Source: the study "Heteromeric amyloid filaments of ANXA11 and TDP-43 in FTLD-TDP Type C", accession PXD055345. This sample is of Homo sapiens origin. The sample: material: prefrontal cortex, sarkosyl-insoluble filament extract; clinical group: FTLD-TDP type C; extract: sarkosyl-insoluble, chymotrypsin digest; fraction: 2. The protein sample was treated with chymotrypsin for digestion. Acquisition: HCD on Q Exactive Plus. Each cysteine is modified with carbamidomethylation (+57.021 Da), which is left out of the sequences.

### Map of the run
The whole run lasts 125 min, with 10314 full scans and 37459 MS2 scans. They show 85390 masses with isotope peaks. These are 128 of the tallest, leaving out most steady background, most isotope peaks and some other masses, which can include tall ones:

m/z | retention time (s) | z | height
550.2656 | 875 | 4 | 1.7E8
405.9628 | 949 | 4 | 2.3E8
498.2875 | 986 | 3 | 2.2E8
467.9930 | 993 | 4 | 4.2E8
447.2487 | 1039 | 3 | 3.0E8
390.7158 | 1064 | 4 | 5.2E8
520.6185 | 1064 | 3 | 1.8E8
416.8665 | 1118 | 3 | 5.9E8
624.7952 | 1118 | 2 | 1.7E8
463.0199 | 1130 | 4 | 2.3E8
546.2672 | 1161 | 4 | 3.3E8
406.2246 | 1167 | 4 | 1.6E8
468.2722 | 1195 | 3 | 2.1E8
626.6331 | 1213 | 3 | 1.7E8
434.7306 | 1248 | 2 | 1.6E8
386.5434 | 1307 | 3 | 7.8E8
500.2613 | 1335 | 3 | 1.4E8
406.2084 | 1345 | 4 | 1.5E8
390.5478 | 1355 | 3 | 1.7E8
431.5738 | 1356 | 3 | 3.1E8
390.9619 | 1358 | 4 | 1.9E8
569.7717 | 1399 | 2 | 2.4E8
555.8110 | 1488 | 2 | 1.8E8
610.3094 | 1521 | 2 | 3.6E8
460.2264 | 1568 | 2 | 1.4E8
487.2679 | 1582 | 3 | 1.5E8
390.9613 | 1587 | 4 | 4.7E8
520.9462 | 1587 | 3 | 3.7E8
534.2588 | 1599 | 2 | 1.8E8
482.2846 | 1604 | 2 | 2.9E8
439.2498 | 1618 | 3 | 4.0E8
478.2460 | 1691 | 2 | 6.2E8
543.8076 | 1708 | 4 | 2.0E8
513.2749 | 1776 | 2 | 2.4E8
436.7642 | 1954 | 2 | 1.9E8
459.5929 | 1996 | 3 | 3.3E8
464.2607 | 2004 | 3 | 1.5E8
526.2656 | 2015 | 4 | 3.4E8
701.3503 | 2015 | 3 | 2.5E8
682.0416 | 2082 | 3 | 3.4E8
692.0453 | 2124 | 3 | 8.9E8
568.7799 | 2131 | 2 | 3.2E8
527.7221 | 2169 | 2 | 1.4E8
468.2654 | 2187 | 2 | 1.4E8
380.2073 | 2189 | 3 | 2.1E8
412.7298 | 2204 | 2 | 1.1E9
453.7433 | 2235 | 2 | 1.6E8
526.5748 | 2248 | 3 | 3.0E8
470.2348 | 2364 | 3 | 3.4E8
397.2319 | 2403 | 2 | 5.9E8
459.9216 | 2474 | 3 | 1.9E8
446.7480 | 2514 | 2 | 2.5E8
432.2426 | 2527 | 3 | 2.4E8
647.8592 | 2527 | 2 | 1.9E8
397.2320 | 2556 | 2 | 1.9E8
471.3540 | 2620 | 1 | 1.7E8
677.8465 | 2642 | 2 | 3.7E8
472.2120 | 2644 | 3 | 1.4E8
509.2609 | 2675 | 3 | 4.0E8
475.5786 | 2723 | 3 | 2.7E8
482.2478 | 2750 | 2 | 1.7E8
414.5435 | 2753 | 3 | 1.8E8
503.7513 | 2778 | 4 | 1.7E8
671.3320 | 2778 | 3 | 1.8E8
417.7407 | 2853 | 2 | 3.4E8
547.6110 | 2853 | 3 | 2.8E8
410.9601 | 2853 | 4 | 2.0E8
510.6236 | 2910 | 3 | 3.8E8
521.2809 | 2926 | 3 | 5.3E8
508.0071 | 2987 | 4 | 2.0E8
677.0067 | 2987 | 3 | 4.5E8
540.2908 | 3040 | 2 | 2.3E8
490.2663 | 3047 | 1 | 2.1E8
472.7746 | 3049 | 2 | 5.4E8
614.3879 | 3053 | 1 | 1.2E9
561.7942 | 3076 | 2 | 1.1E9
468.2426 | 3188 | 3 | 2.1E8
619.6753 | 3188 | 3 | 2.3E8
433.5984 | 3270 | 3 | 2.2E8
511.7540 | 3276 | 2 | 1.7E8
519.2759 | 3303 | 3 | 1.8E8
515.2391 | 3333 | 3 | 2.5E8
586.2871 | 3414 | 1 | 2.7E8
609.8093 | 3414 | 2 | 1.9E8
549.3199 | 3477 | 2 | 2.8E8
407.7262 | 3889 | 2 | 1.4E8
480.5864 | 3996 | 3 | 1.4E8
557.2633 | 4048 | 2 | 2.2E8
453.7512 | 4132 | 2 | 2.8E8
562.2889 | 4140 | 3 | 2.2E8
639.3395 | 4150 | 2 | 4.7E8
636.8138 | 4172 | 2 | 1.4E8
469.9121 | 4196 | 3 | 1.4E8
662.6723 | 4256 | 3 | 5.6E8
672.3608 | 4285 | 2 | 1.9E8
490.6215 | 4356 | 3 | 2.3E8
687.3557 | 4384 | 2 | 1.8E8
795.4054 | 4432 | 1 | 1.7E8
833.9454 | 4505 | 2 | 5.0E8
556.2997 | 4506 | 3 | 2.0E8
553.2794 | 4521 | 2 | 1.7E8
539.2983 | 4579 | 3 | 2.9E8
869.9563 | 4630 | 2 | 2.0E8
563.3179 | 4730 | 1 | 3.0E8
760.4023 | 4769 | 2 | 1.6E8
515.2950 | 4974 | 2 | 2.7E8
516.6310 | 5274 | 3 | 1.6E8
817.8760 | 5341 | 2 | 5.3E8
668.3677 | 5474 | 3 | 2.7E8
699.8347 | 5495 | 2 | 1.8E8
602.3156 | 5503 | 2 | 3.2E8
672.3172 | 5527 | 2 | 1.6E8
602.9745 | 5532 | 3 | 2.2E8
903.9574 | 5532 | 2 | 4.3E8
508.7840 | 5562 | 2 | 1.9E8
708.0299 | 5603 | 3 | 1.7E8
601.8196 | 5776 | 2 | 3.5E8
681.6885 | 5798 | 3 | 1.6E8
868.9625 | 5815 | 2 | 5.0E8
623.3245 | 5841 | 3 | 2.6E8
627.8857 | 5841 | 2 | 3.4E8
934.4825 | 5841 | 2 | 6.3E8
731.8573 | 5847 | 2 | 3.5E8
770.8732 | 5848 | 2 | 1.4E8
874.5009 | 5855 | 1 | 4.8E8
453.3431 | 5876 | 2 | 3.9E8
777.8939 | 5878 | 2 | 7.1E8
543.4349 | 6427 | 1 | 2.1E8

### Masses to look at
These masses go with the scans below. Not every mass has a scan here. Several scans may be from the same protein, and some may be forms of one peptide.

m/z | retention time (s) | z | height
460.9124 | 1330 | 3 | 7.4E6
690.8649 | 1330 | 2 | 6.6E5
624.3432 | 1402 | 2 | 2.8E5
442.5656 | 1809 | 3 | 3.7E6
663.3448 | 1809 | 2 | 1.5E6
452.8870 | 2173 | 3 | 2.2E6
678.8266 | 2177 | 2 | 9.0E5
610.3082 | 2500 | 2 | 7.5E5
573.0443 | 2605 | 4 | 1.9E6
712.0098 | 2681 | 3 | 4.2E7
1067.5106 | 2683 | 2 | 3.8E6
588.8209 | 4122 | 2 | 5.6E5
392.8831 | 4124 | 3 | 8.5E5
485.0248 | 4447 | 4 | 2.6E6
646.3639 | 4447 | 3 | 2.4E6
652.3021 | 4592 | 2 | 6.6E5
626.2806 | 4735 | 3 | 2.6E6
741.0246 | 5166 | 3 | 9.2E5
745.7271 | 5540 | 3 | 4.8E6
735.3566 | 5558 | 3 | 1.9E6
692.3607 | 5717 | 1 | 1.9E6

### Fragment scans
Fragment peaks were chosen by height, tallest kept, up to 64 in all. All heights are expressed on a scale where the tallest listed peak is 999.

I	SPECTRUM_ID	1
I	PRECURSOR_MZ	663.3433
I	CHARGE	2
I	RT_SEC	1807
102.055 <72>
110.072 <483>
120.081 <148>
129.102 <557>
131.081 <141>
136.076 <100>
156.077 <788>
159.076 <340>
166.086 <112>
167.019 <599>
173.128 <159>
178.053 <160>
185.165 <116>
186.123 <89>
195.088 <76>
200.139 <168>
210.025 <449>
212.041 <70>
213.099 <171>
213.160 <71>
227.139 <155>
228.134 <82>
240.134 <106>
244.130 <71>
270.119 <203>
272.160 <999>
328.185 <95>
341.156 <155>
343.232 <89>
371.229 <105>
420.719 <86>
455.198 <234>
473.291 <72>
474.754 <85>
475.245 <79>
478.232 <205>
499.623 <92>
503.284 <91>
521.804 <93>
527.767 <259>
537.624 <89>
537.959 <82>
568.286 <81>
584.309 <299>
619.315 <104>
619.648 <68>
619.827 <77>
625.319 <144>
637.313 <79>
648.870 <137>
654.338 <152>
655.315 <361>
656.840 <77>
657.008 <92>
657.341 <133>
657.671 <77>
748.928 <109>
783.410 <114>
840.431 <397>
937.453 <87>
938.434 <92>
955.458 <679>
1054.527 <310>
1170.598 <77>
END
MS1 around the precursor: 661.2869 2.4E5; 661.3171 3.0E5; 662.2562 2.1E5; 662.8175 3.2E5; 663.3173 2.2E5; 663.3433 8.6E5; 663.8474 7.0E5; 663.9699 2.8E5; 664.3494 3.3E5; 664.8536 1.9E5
Fragment ions:
156.077 → y1 +H
213.099 → y2 +G
270.119 → y3 +G
341.156 → y4 +A
455.198 → y5 +N
568.286 → y6 +I
655.315 → y7 +S
783.410 → y8 +K
840.431 → y9 +G
420.719 → y9(2+)
955.458 → y10 +D
478.232 → y10(2+)
1054.527 → y11 +V
527.767 → y11(2+)
584.309 → y12(2+) +L
619.827 → y13(2+) +A
159.076 → b2 +SA
272.160 → b3 +L
371.229 → b4 +V
195.088 → y2-H2O
937.453 → y10-H2O
938.434 → y10-NH3
131.081 → a2
343.232 → a4
654.338 → precursor-H2O(2+)
185.165 → int. LV-CO
186.123 → int. GK
200.139 → int. IN-CO
213.160 → int. LV
228.134 → int. IN
328.185 → int. LVD
110.072 → immonium H
Best candidate: SALVDGKSINAGGH
Match confidence: firm
Competing matches: none in contention
Source protein: Non-selective voltage-gated ion channel VDAC2 (VDAC2, P45880)

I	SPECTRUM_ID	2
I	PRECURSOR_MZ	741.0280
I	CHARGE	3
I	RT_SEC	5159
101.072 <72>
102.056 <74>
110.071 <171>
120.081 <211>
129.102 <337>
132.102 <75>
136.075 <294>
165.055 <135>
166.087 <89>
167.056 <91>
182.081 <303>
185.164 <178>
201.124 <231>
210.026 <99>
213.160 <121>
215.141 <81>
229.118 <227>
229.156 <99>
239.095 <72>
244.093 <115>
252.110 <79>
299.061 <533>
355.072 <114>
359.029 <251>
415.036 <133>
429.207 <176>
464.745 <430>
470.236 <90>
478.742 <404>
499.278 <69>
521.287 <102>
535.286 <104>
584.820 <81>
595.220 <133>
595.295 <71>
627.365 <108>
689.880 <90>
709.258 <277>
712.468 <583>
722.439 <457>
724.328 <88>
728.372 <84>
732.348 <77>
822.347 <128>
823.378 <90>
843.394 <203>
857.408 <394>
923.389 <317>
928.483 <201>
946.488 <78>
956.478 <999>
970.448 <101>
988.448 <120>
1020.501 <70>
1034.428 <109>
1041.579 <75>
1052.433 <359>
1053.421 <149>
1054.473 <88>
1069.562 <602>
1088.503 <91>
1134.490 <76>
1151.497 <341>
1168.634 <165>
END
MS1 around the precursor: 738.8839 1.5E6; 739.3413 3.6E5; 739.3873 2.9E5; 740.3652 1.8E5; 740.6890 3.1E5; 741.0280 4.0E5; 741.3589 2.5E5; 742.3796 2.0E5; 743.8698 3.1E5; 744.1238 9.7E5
Fragment ions:
182.081 → y1 +Y
595.220 → y4 +HEM[Oxidation]
709.258 → y5 +N
822.347 → y6 +L
923.389 → y7 +T
1052.433 → y8 +E
1151.497 → y9 +V
229.118 → b2 +ID
857.408 → b7
429.207 → b7(2+)
956.478 → b8 +V
478.742 → b8(2+)
1069.562 → b9 +L
535.286 → b9(2+)
1168.634 → b10 +V
584.820 → b10(2+)
946.488 → b16(2+)
1034.428 → y8-H2O
1134.490 → y9-NH3
470.236 → b8-NH3(2+)
201.124 → a2
928.483 → a8
185.164 → int. VL-CO
213.160 → int. VL
215.141 → int. TL
244.093 → int. DQ
252.110 → int. NH
101.072 → immonium Q
102.056 → immonium E
110.071 → immonium H
136.075 → immonium Y
Best candidate: IDQTRENVLVETLNHEM[Oxidation]Y selected as M+1
Match confidence: firm
Competing matches: none in contention
Source protein: Amine oxidase [flavin-containing] B (MAOB, P27338)

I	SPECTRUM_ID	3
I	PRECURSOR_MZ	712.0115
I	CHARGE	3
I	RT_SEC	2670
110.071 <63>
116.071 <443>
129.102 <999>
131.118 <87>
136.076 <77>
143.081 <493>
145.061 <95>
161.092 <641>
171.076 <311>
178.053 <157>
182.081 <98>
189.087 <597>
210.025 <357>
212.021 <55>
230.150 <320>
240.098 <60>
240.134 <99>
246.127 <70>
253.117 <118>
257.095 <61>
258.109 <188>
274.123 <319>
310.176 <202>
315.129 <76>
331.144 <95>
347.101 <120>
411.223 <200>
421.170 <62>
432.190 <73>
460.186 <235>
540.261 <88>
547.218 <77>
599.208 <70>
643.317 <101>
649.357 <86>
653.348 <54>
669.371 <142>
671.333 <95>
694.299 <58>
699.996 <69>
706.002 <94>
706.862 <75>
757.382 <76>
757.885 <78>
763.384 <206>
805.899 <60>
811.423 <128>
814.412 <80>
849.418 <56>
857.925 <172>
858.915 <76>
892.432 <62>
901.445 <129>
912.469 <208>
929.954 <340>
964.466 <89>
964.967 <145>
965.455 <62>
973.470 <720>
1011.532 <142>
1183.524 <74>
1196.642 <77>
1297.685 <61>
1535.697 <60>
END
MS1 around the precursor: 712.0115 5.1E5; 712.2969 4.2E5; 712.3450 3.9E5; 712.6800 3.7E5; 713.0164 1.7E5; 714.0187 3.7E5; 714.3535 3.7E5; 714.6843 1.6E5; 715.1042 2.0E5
Fragment ions:
182.081 → y1 +Y
310.176 → y2 +K
411.223 → y3 +T
540.261 → y4 +E
653.348 → y5 +L
811.423 → y7 +GT
912.469 → y8 +T
1011.532 → y9 +V
1196.642 → y11 +GK
1297.685 → y12 +T
649.357 → y12(2+)
706.862 → y13(2+) +D
757.382 → y14(2+) +T
814.412 → y15(2+) +N
857.925 → y16(2+) +S
901.445 → y17(2+) +S
929.954 → y18(2+) +G
973.470 → y19(2+) +S
189.087 → b2 +ST
805.899 → y15-NH3(2+)
849.418 → y16-NH3(2+)
892.432 → y17-H2O(2+)
964.466 → y19-H2O(2+)
964.967 → y19-NH3(2+)
171.076 → b2-H2O
258.109 → b3-H2O
315.129 → b4-H2O
161.092 → a2
706.002 → precursor-H2O(3+)
145.061 → int. SG
230.150 → int. TK
136.076 → immonium Y
757.885 → y14(2+) iso1
Best candidate: STSGSSNTDTGKVTGTLETKY
Match confidence: firm
Competing matches: none in contention
Source protein: Non-selective voltage-gated ion channel VDAC2 (VDAC2, P45880)

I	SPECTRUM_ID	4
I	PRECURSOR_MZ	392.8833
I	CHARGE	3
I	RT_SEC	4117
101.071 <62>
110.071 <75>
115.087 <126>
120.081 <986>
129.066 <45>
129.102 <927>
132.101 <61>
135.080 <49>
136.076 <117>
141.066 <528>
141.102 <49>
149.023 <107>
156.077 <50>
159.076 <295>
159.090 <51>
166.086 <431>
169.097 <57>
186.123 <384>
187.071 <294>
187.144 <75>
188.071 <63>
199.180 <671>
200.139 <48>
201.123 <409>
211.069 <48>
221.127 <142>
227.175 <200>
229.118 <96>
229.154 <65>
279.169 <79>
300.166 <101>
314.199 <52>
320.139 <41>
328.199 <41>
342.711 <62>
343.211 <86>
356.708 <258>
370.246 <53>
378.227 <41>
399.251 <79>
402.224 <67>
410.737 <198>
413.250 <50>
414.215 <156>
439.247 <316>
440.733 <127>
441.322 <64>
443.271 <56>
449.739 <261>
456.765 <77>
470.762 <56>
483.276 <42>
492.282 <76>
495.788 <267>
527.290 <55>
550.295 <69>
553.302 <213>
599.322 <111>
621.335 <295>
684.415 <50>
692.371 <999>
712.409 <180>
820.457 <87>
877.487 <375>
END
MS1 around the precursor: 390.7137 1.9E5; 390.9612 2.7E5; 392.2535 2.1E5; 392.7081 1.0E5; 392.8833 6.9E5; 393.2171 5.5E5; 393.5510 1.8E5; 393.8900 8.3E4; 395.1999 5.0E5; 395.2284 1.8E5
Fragment ions:
166.086 → y1 +F
279.169 → y2 +I
550.295 → y4 +RD
621.335 → y5 +A
692.371 → y6 +A
410.737 → y7(2+) +K
877.487 → y8 +G
439.247 → y8(2+)
495.788 → y9(2+) +L
553.302 → y10(2+) +D
187.071 → b2 +AD
449.739 → b9(2+)
402.224 → y7-NH3(2+)
440.733 → b9-H2O(2+)
159.076 → a2
186.123 → int. GK
200.139 → int. KA
201.123 → int. DL-CO
229.118 → int. DL
328.199 → int. GKAA
370.246 → int. LGKA
120.081 → immonium F
Best candidate: ADLGKAARDIF
Match confidence: firm
Competing matches: none in contention
Source protein: Non-selective voltage-gated ion channel VDAC2 (VDAC2, P45880)

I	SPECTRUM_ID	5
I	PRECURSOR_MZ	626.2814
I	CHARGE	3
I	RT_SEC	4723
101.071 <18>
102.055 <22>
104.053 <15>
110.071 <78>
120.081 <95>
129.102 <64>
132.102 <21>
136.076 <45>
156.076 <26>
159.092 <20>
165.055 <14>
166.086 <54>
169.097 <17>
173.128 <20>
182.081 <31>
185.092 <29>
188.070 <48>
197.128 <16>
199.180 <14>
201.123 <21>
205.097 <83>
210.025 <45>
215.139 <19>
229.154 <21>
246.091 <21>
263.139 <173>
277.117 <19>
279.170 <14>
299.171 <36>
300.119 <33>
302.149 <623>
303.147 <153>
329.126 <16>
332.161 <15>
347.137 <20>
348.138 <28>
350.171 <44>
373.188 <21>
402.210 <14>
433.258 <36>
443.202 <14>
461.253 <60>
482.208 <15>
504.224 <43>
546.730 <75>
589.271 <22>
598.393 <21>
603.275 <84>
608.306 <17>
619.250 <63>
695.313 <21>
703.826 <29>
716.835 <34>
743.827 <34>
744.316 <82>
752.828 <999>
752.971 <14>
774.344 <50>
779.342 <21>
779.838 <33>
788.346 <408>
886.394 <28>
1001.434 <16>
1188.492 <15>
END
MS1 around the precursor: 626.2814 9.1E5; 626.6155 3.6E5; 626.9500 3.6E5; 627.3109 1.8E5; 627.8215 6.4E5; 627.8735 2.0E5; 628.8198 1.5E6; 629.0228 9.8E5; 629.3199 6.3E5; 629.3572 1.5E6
Fragment ions:
205.097 → y1 +W
302.149 → y2 +P
373.188 → y3 +A
504.224 → b4
619.250 → b5 +D
482.208 → b8(2+) +MGR
546.730 → b9(2+) +E
603.275 → b10(2+) +I
695.313 → b12(2+) +PS
752.828 → b13(2+) +D
788.346 → b14(2+) +A
743.827 → b13-H2O(2+)
744.316 → b13-NH3(2+)
779.342 → b14-H2O(2+)
779.838 → b14-NH3(2+)
169.097 → int. AP
185.092 → int. PS
300.119 → int. PSD
102.055 → immonium E
104.053 → immonium M
159.092 → immonium W
Best candidate: RTMDDMGREIPSDAPW
Match confidence: firm
Competing matches: none in contention
Source protein: Amine oxidase [flavin-containing] B (MAOB, P27338)

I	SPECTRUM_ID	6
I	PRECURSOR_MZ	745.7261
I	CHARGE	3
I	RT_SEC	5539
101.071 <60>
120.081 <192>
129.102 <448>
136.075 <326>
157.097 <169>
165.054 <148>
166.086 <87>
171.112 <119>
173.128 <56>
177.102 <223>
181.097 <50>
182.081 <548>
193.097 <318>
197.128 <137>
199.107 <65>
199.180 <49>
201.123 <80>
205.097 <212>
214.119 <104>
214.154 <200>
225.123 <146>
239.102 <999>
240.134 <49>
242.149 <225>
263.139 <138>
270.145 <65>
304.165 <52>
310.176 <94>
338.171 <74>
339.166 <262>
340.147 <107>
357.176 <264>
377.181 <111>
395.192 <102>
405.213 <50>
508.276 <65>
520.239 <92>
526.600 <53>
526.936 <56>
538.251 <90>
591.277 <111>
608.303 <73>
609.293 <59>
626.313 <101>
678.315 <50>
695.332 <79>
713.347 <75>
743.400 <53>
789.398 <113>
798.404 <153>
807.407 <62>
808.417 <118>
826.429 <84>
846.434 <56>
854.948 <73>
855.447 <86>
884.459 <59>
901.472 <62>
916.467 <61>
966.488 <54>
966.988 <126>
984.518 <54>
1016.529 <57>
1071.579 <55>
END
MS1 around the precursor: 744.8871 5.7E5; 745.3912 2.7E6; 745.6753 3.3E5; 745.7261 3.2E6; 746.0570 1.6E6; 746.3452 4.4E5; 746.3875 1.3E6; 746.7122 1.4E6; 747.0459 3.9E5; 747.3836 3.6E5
Fragment ions:
182.081 → y1 +Y
239.102 → y2 +G
338.171 → y3 +V
395.192 → y4 +G
508.276 → y5 +I
242.149 → b2 +QL
357.176 → b3 +D
626.313 → b6 +PTA
713.347 → b7 +S
826.429 → b8 +I
807.407 → b16(2+)
377.181 → y4-H2O
225.123 → b2-NH3
339.166 → b3-H2O
340.147 → b3-NH3
538.251 → b5-NH3
608.303 → b6-H2O
609.293 → b6-NH3
695.332 → b7-H2O
808.417 → b8-H2O
966.488 → b10-H2O
798.404 → b16-H2O(2+)
854.948 → b17-H2O(2+)
101.071 → a1
214.154 → a2
129.102 → int. GV-CO
157.097 → int. GV
171.112 → int. IG
173.128 → int. SI-CO
181.097 → int. PT-H2O
199.107 → int. PT
201.123 → int. SI
214.119 → int. VN
270.145 → int. PTA
136.075 → immonium Y
855.447 → b17-H2O(2+) iso1
Best candidate: QLDPTASISAKVNNSSLIGVGY selected as M+1
Match confidence: firm
Competing matches: none in contention
Source protein: Non-selective voltage-gated ion channel VDAC2 (VDAC2, P45880)

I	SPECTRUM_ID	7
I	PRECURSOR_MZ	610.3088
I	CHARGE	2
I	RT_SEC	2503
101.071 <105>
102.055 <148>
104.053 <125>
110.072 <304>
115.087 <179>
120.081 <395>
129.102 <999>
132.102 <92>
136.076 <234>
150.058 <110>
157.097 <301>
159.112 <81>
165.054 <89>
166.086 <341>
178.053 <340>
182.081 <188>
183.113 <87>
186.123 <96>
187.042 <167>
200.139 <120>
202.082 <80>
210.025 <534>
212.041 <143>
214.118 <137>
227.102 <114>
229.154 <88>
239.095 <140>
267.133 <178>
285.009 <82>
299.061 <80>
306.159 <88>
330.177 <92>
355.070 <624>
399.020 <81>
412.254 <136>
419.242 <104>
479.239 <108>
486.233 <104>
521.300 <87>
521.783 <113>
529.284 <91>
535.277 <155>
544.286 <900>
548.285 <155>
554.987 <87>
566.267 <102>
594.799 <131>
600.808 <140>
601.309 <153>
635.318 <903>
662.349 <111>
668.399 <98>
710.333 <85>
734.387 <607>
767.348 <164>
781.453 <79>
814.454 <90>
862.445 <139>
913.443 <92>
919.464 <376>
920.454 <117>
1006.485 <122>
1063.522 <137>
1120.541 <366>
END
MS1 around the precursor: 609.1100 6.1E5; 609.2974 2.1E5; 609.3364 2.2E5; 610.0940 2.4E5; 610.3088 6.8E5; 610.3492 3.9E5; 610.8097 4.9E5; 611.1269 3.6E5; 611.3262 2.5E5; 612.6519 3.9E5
Fragment ions:
150.058 → y1 +M
419.242 → y3 +RI
548.285 → y4 +E
635.318 → y5 +S
734.387 → y6 +V
862.445 → y7 +Q
919.464 → y8 +G
1006.485 → y9 +S
1063.522 → y10 +G
1120.541 → y11 +G
157.097 → b2 +VG
214.118 → b3 +G
486.233 → b6 +SGQ
479.239 → b10(2+)
129.102 → a2
186.123 → a3
601.309 → precursor-H2O(2+)
202.082 → int. GGS
101.071 → immonium Q
102.055 → immonium E
104.053 → immonium M
Best candidate: VGGSGQVSERIM
Match confidence: firm
Competing matches: none in contention
Source protein: Amine oxidase [flavin-containing] B (MAOB, P27338) (or a close relative)

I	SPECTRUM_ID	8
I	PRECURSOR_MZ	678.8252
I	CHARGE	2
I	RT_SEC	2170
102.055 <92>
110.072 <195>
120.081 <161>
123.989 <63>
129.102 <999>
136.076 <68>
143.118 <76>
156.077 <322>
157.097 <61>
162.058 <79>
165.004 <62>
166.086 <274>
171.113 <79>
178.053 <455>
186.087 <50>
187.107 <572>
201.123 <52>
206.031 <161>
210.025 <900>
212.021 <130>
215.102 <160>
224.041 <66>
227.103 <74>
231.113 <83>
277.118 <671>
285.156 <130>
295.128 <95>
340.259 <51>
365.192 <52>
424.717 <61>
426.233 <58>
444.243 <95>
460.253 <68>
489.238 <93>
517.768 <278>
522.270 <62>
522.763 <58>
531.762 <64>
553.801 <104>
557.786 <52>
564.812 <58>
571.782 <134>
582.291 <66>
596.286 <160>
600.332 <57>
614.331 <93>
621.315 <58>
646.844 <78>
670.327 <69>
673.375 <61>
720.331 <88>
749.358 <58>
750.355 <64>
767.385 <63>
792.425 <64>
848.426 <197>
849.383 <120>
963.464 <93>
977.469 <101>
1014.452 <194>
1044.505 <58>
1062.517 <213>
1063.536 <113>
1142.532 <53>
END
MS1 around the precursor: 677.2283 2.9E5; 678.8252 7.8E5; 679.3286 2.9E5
Fragment ions:
166.086 → y1 +F
295.128 → y2 +E
1014.452 → y9
1142.532 → y10 +K
571.782 → y10(2+)
621.315 → y11(2+) +V
215.102 → b2 +DV
444.243 → b4 +KT
963.464 → b9
1062.517 → b10 +V
531.762 → b10(2+)
596.286 → b11(2+) +E
277.118 → y2-H2O
426.233 → b4-H2O
1044.505 → b10-H2O
522.763 → b10-H2O(2+)
187.107 → a2
102.055 → immonium E
120.081 → immonium F
Best candidate: DVKTKSCSGVEF
Match confidence: firm
Competing matches: none in contention
Source protein: Non-selective voltage-gated ion channel VDAC2 (VDAC2, P45880)

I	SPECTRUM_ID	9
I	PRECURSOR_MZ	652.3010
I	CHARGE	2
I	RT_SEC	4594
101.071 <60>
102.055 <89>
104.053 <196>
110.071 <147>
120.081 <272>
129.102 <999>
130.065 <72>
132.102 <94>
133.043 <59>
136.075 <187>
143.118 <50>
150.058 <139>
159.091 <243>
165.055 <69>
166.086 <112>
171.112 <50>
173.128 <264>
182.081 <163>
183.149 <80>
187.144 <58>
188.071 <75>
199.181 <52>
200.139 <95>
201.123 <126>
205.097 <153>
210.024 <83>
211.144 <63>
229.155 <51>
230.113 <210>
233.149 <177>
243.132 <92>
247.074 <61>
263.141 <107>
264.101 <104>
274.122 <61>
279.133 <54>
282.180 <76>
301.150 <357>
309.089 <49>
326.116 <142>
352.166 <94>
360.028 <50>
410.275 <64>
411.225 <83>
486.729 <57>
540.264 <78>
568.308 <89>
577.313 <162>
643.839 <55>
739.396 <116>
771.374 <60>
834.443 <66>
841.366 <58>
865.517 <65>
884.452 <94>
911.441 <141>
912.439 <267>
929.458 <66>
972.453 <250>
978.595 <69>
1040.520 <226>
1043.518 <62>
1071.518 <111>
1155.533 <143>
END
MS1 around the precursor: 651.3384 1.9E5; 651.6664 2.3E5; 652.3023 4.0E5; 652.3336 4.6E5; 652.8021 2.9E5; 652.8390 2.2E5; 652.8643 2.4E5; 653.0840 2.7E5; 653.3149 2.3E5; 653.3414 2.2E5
Fragment ions:
150.058 → y1 +M
264.101 → y2 +N
200.139 → b2 +KA
410.275 → b4 +PL
739.396 → b7 +AEE
247.074 → y2-NH3
102.055 → immonium E
104.053 → immonium M
159.091 → immonium W
Best candidate: KAPLAEEWDNM
Match confidence: good
Competing matches: none in contention
Source protein: Amine oxidase [flavin-containing] B (MAOB, P27338)

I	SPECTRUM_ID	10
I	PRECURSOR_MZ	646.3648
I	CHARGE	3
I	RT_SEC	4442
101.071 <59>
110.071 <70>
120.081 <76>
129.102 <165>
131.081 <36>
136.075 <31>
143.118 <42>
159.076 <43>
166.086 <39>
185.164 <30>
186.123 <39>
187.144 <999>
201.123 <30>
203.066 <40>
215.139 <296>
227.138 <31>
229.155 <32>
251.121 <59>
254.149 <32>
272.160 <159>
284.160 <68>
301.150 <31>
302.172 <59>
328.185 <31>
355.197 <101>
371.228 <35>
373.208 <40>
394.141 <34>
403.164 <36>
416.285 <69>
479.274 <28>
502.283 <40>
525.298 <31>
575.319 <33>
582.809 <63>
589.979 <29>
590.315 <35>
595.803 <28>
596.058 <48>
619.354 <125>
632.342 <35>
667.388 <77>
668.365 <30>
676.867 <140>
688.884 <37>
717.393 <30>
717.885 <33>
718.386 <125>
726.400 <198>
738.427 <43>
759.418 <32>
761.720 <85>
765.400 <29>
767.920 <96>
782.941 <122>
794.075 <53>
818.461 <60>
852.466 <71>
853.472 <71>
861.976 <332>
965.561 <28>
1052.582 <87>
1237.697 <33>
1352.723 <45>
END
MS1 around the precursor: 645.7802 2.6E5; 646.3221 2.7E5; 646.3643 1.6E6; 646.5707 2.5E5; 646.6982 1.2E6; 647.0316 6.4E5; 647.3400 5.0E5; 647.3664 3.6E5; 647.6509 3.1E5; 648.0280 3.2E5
Fragment ions:
416.285 → y4
667.388 → y7 +GGH
738.427 → y8 +A
852.466 → y9 +N
1052.582 → y11 +SI
1237.697 → y13 +GK
619.354 → y13(2+)
1352.723 → y14 +D
676.867 → y14(2+)
726.400 → y15(2+) +V
782.941 → y16(2+) +L
818.461 → y17(2+) +A
861.976 → y18(2+) +S
215.139 → b2 +TL
302.172 → b3 +S
373.208 → b4 +A
717.393 → y15-H2O(2+)
717.885 → y15-NH3(2+)
284.160 → b3-H2O
355.197 → b4-H2O
187.144 → a2
131.081 → int. SA-CO
159.076 → int. SA
186.123 → int. GK
201.123 → int. LS
254.149 → int. LSA-H2O
272.160 → int. LSA
301.150 → int. DGK
328.185 → int. LVD
371.228 → int. SALV
110.071 → immonium H
853.472 → y9 iso1
Best candidate: TLSALVDGKSINAGGHKVGL
Match confidence: firm
Competing matches: none in contention
Source protein: Non-selective voltage-gated ion channel VDAC2 (VDAC2, P45880)

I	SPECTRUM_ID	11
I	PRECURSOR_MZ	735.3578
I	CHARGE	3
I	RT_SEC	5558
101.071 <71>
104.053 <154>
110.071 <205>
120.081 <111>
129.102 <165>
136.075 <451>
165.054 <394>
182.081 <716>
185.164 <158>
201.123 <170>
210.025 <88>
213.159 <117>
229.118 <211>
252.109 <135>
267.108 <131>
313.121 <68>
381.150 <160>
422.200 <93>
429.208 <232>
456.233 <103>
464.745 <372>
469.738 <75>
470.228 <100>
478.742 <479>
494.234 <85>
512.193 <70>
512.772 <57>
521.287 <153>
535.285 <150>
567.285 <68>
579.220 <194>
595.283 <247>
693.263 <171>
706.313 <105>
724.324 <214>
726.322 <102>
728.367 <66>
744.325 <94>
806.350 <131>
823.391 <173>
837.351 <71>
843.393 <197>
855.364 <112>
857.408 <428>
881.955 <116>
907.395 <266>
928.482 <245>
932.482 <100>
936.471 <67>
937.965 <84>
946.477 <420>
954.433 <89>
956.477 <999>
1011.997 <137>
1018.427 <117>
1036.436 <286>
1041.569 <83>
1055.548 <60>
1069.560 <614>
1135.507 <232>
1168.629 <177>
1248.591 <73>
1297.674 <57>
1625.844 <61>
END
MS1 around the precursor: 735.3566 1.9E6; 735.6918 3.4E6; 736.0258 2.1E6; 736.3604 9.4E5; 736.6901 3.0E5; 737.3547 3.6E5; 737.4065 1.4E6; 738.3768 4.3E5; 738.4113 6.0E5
Fragment ions:
182.081 → y1 +Y
313.121 → y2 +M
579.220 → y4 +HE
693.263 → y5 +N
806.350 → y6 +L
907.395 → y7 +T
1036.436 → y8 +E
1135.507 → y9 +V
1248.591 → y10 +L
229.118 → b2 +ID
857.408 → b7
429.208 → b7(2+)
956.477 → b8 +V
478.742 → b8(2+)
1069.560 → b9 +L
535.285 → b9(2+)
1168.629 → b10 +V
1297.674 → b11 +E
1625.844 → b14 +TLN
881.955 → b15(2+) +H
946.477 → b16(2+) +E
1011.997 → b17(2+) +M
1018.427 → y8-H2O
469.738 → b8-H2O(2+)
470.228 → b8-NH3(2+)
937.965 → b16-NH3(2+)
201.123 → a2
928.482 → a8
1041.569 → a9
185.164 → int. VL-CO
213.159 → int. VL
252.109 → int. NH
267.108 → int. HE
381.150 → int. NHE
494.234 → int. LNHE
512.193 → int. NHEM
101.071 → immonium Q
104.053 → immonium M
110.071 → immonium H
136.075 → immonium Y
Best candidate: IDQTRENVLVETLNHEMY
Match confidence: firm
Competing matches: none in contention
Source protein: Amine oxidase [flavin-containing] B (MAOB, P27338)

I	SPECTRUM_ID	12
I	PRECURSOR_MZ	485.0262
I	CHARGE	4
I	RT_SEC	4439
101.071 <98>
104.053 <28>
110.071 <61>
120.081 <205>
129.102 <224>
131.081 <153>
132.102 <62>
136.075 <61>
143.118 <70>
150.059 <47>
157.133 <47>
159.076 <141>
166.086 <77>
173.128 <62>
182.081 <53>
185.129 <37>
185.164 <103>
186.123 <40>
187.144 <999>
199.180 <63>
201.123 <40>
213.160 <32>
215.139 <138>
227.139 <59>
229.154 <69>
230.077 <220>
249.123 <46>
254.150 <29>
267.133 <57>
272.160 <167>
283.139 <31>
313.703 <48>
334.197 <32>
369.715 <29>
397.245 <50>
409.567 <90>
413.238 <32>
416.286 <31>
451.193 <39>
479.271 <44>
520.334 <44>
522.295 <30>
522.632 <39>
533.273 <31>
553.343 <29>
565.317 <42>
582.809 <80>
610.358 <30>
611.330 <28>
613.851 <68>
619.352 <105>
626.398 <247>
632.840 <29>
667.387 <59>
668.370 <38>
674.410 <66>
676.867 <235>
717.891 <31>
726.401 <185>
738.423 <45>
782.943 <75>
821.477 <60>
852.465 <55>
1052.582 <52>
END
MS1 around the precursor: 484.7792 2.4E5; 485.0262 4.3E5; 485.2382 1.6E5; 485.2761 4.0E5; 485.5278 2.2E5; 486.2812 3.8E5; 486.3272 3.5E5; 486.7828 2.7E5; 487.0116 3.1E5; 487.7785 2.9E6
Same neutral mass as scan 10, at another charge and at about the same time. Shared peaks include that scan's y7, y8, y9, y11, y13(2+), y14(2+), y15(2+) and y16(2+).
Fragment ions:
132.102 → y1 +L
416.286 → y4 +KVG
553.343 → y5 +H
667.387 → y7 +GG
334.197 → y7(2+)
738.423 → y8 +A
369.715 → y8(2+)
852.465 → y9 +N
1052.582 → y11 +SI
619.352 → y13(2+) +GK
413.238 → y13(3+)
676.867 → y14(2+) +D
726.401 → y15(2+) +V
782.943 → y16(2+) +L
522.295 → y16(3+)
215.139 → b2 +TL
717.891 → y15-NH3(2+)
187.144 → a2
131.081 → int. SA-CO
157.133 → int. AL-CO
159.076 → int. SA
173.128 → int. LS-CO
185.129 → int. AL
185.164 → int. LV-CO
186.123 → int. GK
201.123 → int. LS
213.160 → int. LV
254.150 → int. LSA-H2O
272.160 → int. LSA
110.071 → immonium H
522.632 → y16(3+) iso1
Best candidate: TLSALVDGKSINAGGHKVGL
Match confidence: firm
Competing matches: none in contention
Source protein: Non-selective voltage-gated ion channel VDAC2 (VDAC2, P45880)

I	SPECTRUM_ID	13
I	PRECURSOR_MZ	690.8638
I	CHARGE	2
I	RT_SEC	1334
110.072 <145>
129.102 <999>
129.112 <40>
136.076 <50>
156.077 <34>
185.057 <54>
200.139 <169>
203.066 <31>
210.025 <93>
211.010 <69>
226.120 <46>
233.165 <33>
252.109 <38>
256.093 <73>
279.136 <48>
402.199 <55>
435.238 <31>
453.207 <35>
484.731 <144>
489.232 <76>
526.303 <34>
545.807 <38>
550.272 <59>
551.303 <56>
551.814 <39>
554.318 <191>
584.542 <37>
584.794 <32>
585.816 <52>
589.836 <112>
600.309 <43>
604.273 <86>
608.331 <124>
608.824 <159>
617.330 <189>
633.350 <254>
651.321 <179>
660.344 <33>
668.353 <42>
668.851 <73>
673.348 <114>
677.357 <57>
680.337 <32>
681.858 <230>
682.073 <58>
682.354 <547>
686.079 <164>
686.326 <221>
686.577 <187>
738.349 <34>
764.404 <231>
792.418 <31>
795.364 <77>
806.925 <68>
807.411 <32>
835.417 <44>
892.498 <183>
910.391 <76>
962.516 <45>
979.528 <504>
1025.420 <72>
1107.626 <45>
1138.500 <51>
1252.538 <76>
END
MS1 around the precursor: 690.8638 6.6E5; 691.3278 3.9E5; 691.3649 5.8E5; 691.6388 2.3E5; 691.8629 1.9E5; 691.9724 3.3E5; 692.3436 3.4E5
Fragment ions:
550.272 → y4
651.321 → y5 +T
764.404 → y6 +L
892.498 → y7 +K
979.528 → y8 +S
1107.626 → y9 +K
554.318 → y9(2+)
589.836 → y10(2+) +A
633.350 → y11(2+) +S
203.066 → b2 +DS
402.199 → b4 +AK
489.232 → b5 +S
617.330 → b6 +K
551.303 → b10(2+)
608.331 → b11(2+) +N
962.516 → y8-NH3
545.807 → y9-NH3(2+)
185.057 → b2-H2O
256.093 → b3-H2O
681.858 → precursor-H2O(2+)
682.354 → precursor-NH3(2+)
200.139 → int. AK
129.112 → immonium R
Best candidate: DSAKSKLTRNNF
Match confidence: firm
Competing matches: none in contention
Source protein: Non-selective voltage-gated ion channel VDAC2 (VDAC2, P45880)

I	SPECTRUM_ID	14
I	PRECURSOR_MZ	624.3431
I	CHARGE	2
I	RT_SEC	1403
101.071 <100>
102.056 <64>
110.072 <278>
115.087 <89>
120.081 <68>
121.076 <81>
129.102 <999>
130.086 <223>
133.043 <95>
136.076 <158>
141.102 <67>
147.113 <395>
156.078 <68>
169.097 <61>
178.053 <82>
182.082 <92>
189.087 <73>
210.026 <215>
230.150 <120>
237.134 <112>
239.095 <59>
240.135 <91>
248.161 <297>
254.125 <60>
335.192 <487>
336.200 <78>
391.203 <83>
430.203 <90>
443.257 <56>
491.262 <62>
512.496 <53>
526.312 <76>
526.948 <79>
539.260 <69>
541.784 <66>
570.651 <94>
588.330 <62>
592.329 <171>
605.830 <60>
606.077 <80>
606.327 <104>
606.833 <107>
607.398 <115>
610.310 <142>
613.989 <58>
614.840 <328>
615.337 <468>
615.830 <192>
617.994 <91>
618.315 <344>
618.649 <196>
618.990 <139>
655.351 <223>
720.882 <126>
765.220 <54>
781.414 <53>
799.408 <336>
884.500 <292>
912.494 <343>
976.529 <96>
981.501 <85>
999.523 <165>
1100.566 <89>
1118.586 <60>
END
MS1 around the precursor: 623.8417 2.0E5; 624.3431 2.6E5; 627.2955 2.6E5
Fragment ions: nothing assigned
Best candidate: none found

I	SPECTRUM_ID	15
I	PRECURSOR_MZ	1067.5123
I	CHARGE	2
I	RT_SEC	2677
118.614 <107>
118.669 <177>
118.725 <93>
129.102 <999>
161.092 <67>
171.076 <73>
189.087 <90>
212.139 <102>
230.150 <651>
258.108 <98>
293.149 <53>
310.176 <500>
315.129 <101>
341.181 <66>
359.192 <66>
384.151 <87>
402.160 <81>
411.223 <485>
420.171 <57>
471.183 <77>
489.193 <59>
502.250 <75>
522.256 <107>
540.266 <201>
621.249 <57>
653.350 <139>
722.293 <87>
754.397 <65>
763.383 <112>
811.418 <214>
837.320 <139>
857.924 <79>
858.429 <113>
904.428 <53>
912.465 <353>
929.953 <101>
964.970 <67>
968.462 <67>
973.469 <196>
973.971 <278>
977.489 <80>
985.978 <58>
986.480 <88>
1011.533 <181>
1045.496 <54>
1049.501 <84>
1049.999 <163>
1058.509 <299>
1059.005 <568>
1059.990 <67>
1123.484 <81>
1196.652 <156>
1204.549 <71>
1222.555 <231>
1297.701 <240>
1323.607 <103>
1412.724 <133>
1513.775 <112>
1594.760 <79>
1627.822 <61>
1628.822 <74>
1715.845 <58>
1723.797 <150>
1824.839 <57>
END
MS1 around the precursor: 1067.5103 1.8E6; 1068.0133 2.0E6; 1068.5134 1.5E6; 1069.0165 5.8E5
Same neutral mass as scan 3, at another charge and at about the same time. The peaks in common include scan 3's y7, y8, y9, y11, y12, y16(2+), y18(2+) and y19(2+).
Fragment ions:
310.176 → y2 +KY
411.223 → y3 +T
540.266 → y4 +E
653.350 → y5 +L
754.397 → y6 +T
811.418 → y7 +G
912.465 → y8 +T
1011.533 → y9 +V
1196.652 → y11 +GK
1297.701 → y12 +T
1412.724 → y13 +D
1513.775 → y14 +T
1627.822 → y15 +N
857.924 → y16(2+) +S
929.953 → y18(2+) +GS
973.469 → y19(2+) +S
189.087 → b2 +ST
420.171 → b5 +SGS
621.249 → b7 +SN
722.293 → b8 +T
837.320 → b9 +D
1123.484 → b12 +TGK
1222.555 → b13 +V
1323.607 → b14 +T
1594.760 → b17 +GTL
1723.797 → b18 +E
1824.839 → b19 +T
293.149 → y2-NH3
522.256 → y4-H2O
171.076 → b2-H2O
258.108 → b3-H2O
315.129 → b4-H2O
402.160 → b5-H2O
489.193 → b6-H2O
1204.549 → b13-H2O
968.462 → b20-NH3(2+)
161.092 → a2
1058.509 → precursor-H2O(2+)
1059.005 → precursor-NH3(2+)
212.139 → int. TK-H2O
230.150 → int. TK
341.181 → int. ETK-H2O
359.192 → int. ETK
858.429 → y16(2+) iso1
973.971 → y19(2+) iso1
1628.822 → y15 iso1
Best candidate: STSGSSNTDTGKVTGTLETKY
Match confidence: firm
Competing matches: none in contention
Source protein: Non-selective voltage-gated ion channel VDAC2 (VDAC2, P45880)

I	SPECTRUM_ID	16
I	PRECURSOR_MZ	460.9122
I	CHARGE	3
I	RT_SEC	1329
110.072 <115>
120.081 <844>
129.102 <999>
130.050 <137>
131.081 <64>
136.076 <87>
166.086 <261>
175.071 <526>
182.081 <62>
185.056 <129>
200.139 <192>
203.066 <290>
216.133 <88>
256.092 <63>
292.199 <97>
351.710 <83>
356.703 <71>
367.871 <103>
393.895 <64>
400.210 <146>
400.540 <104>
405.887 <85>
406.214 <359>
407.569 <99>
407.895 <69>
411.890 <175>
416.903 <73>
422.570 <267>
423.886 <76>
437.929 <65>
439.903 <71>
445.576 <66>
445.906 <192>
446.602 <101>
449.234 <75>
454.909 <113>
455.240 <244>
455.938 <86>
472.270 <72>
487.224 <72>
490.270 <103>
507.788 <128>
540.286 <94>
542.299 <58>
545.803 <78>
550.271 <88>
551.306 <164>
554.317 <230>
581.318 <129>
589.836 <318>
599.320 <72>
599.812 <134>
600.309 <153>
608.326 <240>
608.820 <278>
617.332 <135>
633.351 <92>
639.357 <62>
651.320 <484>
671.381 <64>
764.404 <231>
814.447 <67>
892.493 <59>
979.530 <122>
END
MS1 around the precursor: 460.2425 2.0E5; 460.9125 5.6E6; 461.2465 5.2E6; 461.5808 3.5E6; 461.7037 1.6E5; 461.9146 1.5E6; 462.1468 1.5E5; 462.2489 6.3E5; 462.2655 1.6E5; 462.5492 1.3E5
The same neutral mass as scan 13, in a different charge state and at about the same time. Recurring here: scan 13's y4, y5, y6, y7, y8, y9(2+), y10(2+) and y11(2+).
Fragment ions:
166.086 → y1 +F
550.271 → y4 +RNN
651.320 → y5 +T
764.404 → y6 +L
892.493 → y7 +K
979.530 → y8 +S
490.270 → y8(2+)
554.317 → y9(2+) +K
589.836 → y10(2+) +A
633.351 → y11(2+) +S
422.570 → y11(3+)
203.066 → b2 +DS
551.306 → b10(2+)
608.326 → b11(2+) +N
545.803 → y9-NH3(2+)
581.318 → y10-NH3(2+)
185.056 → b2-H2O
256.092 → b3-H2O
599.320 → b6-H2O
356.703 → b7-H2O(2+)
542.299 → b10-H2O(2+)
599.812 → b11-NH3(2+)
175.071 → a2
454.909 → precursor-H2O(3+)
455.240 → precursor-NH3(3+)
200.139 → int. AK
216.133 → int. KS
120.081 → immonium F
600.309 → b11-NH3(2+) iso1
Best candidate: DSAKSKLTRNNF
Match confidence: firm
Competing matches: none in contention
Source protein: Non-selective voltage-gated ion channel VDAC2 (VDAC2, P45880)

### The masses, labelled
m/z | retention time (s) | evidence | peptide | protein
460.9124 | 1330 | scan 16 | DSAKSKLTRNNF | VDAC2
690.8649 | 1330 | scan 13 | DSAKSKLTRNNF | VDAC2
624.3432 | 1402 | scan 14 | unknown | -
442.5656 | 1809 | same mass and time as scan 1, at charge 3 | SALVDGKSINAGGH | VDAC2
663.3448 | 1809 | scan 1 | SALVDGKSINAGGH | VDAC2
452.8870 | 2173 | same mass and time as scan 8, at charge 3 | DVKTKSCSGVEF | VDAC2
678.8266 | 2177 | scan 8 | DVKTKSCSGVEF | VDAC2
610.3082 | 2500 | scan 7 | VGGSGQVSERIM | MAOB (or a close relative)
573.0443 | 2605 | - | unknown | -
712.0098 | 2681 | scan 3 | STSGSSNTDTGKVTGTLETKY | VDAC2
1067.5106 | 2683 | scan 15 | STSGSSNTDTGKVTGTLETKY | VDAC2
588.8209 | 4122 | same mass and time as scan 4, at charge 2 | ADLGKAARDIF | VDAC2
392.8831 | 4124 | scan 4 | ADLGKAARDIF | VDAC2
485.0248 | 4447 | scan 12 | TLSALVDGKSINAGGHKVGL | VDAC2
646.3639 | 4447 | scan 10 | TLSALVDGKSINAGGHKVGL | VDAC2
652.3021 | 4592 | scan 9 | KAPLAEEWDNM | MAOB
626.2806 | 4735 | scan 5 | RTMDDMGREIPSDAPW | MAOB
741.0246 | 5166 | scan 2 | IDQTRENVLVETLNHEM[Oxidation]Y selected as M+1 | MAOB
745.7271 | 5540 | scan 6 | QLDPTASISAKVNNSSLIGVGY selected as M+1 | VDAC2
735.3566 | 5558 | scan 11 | IDQTRENVLVETLNHEMY | MAOB
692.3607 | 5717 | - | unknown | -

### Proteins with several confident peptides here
- Scans 1, 3, 4, 6, 8, 10, 12, 13, 15 and 16: 7 peptides of Non-selective voltage-gated ion channel VDAC2 (VDAC2, P45880). These scans cover residues 19-29, 41-73, 169-180, 237-258 and 269-288 of its 294 residues.
- Scans 2, 5, 7, 9 and 11: 4 peptides of Amine oxidase [flavin-containing] B (MAOB, P27338). These scans cover residues 120-146, 211-222 and 238-255 of its 520 residues. 1 of the peptides could also come from a close relative.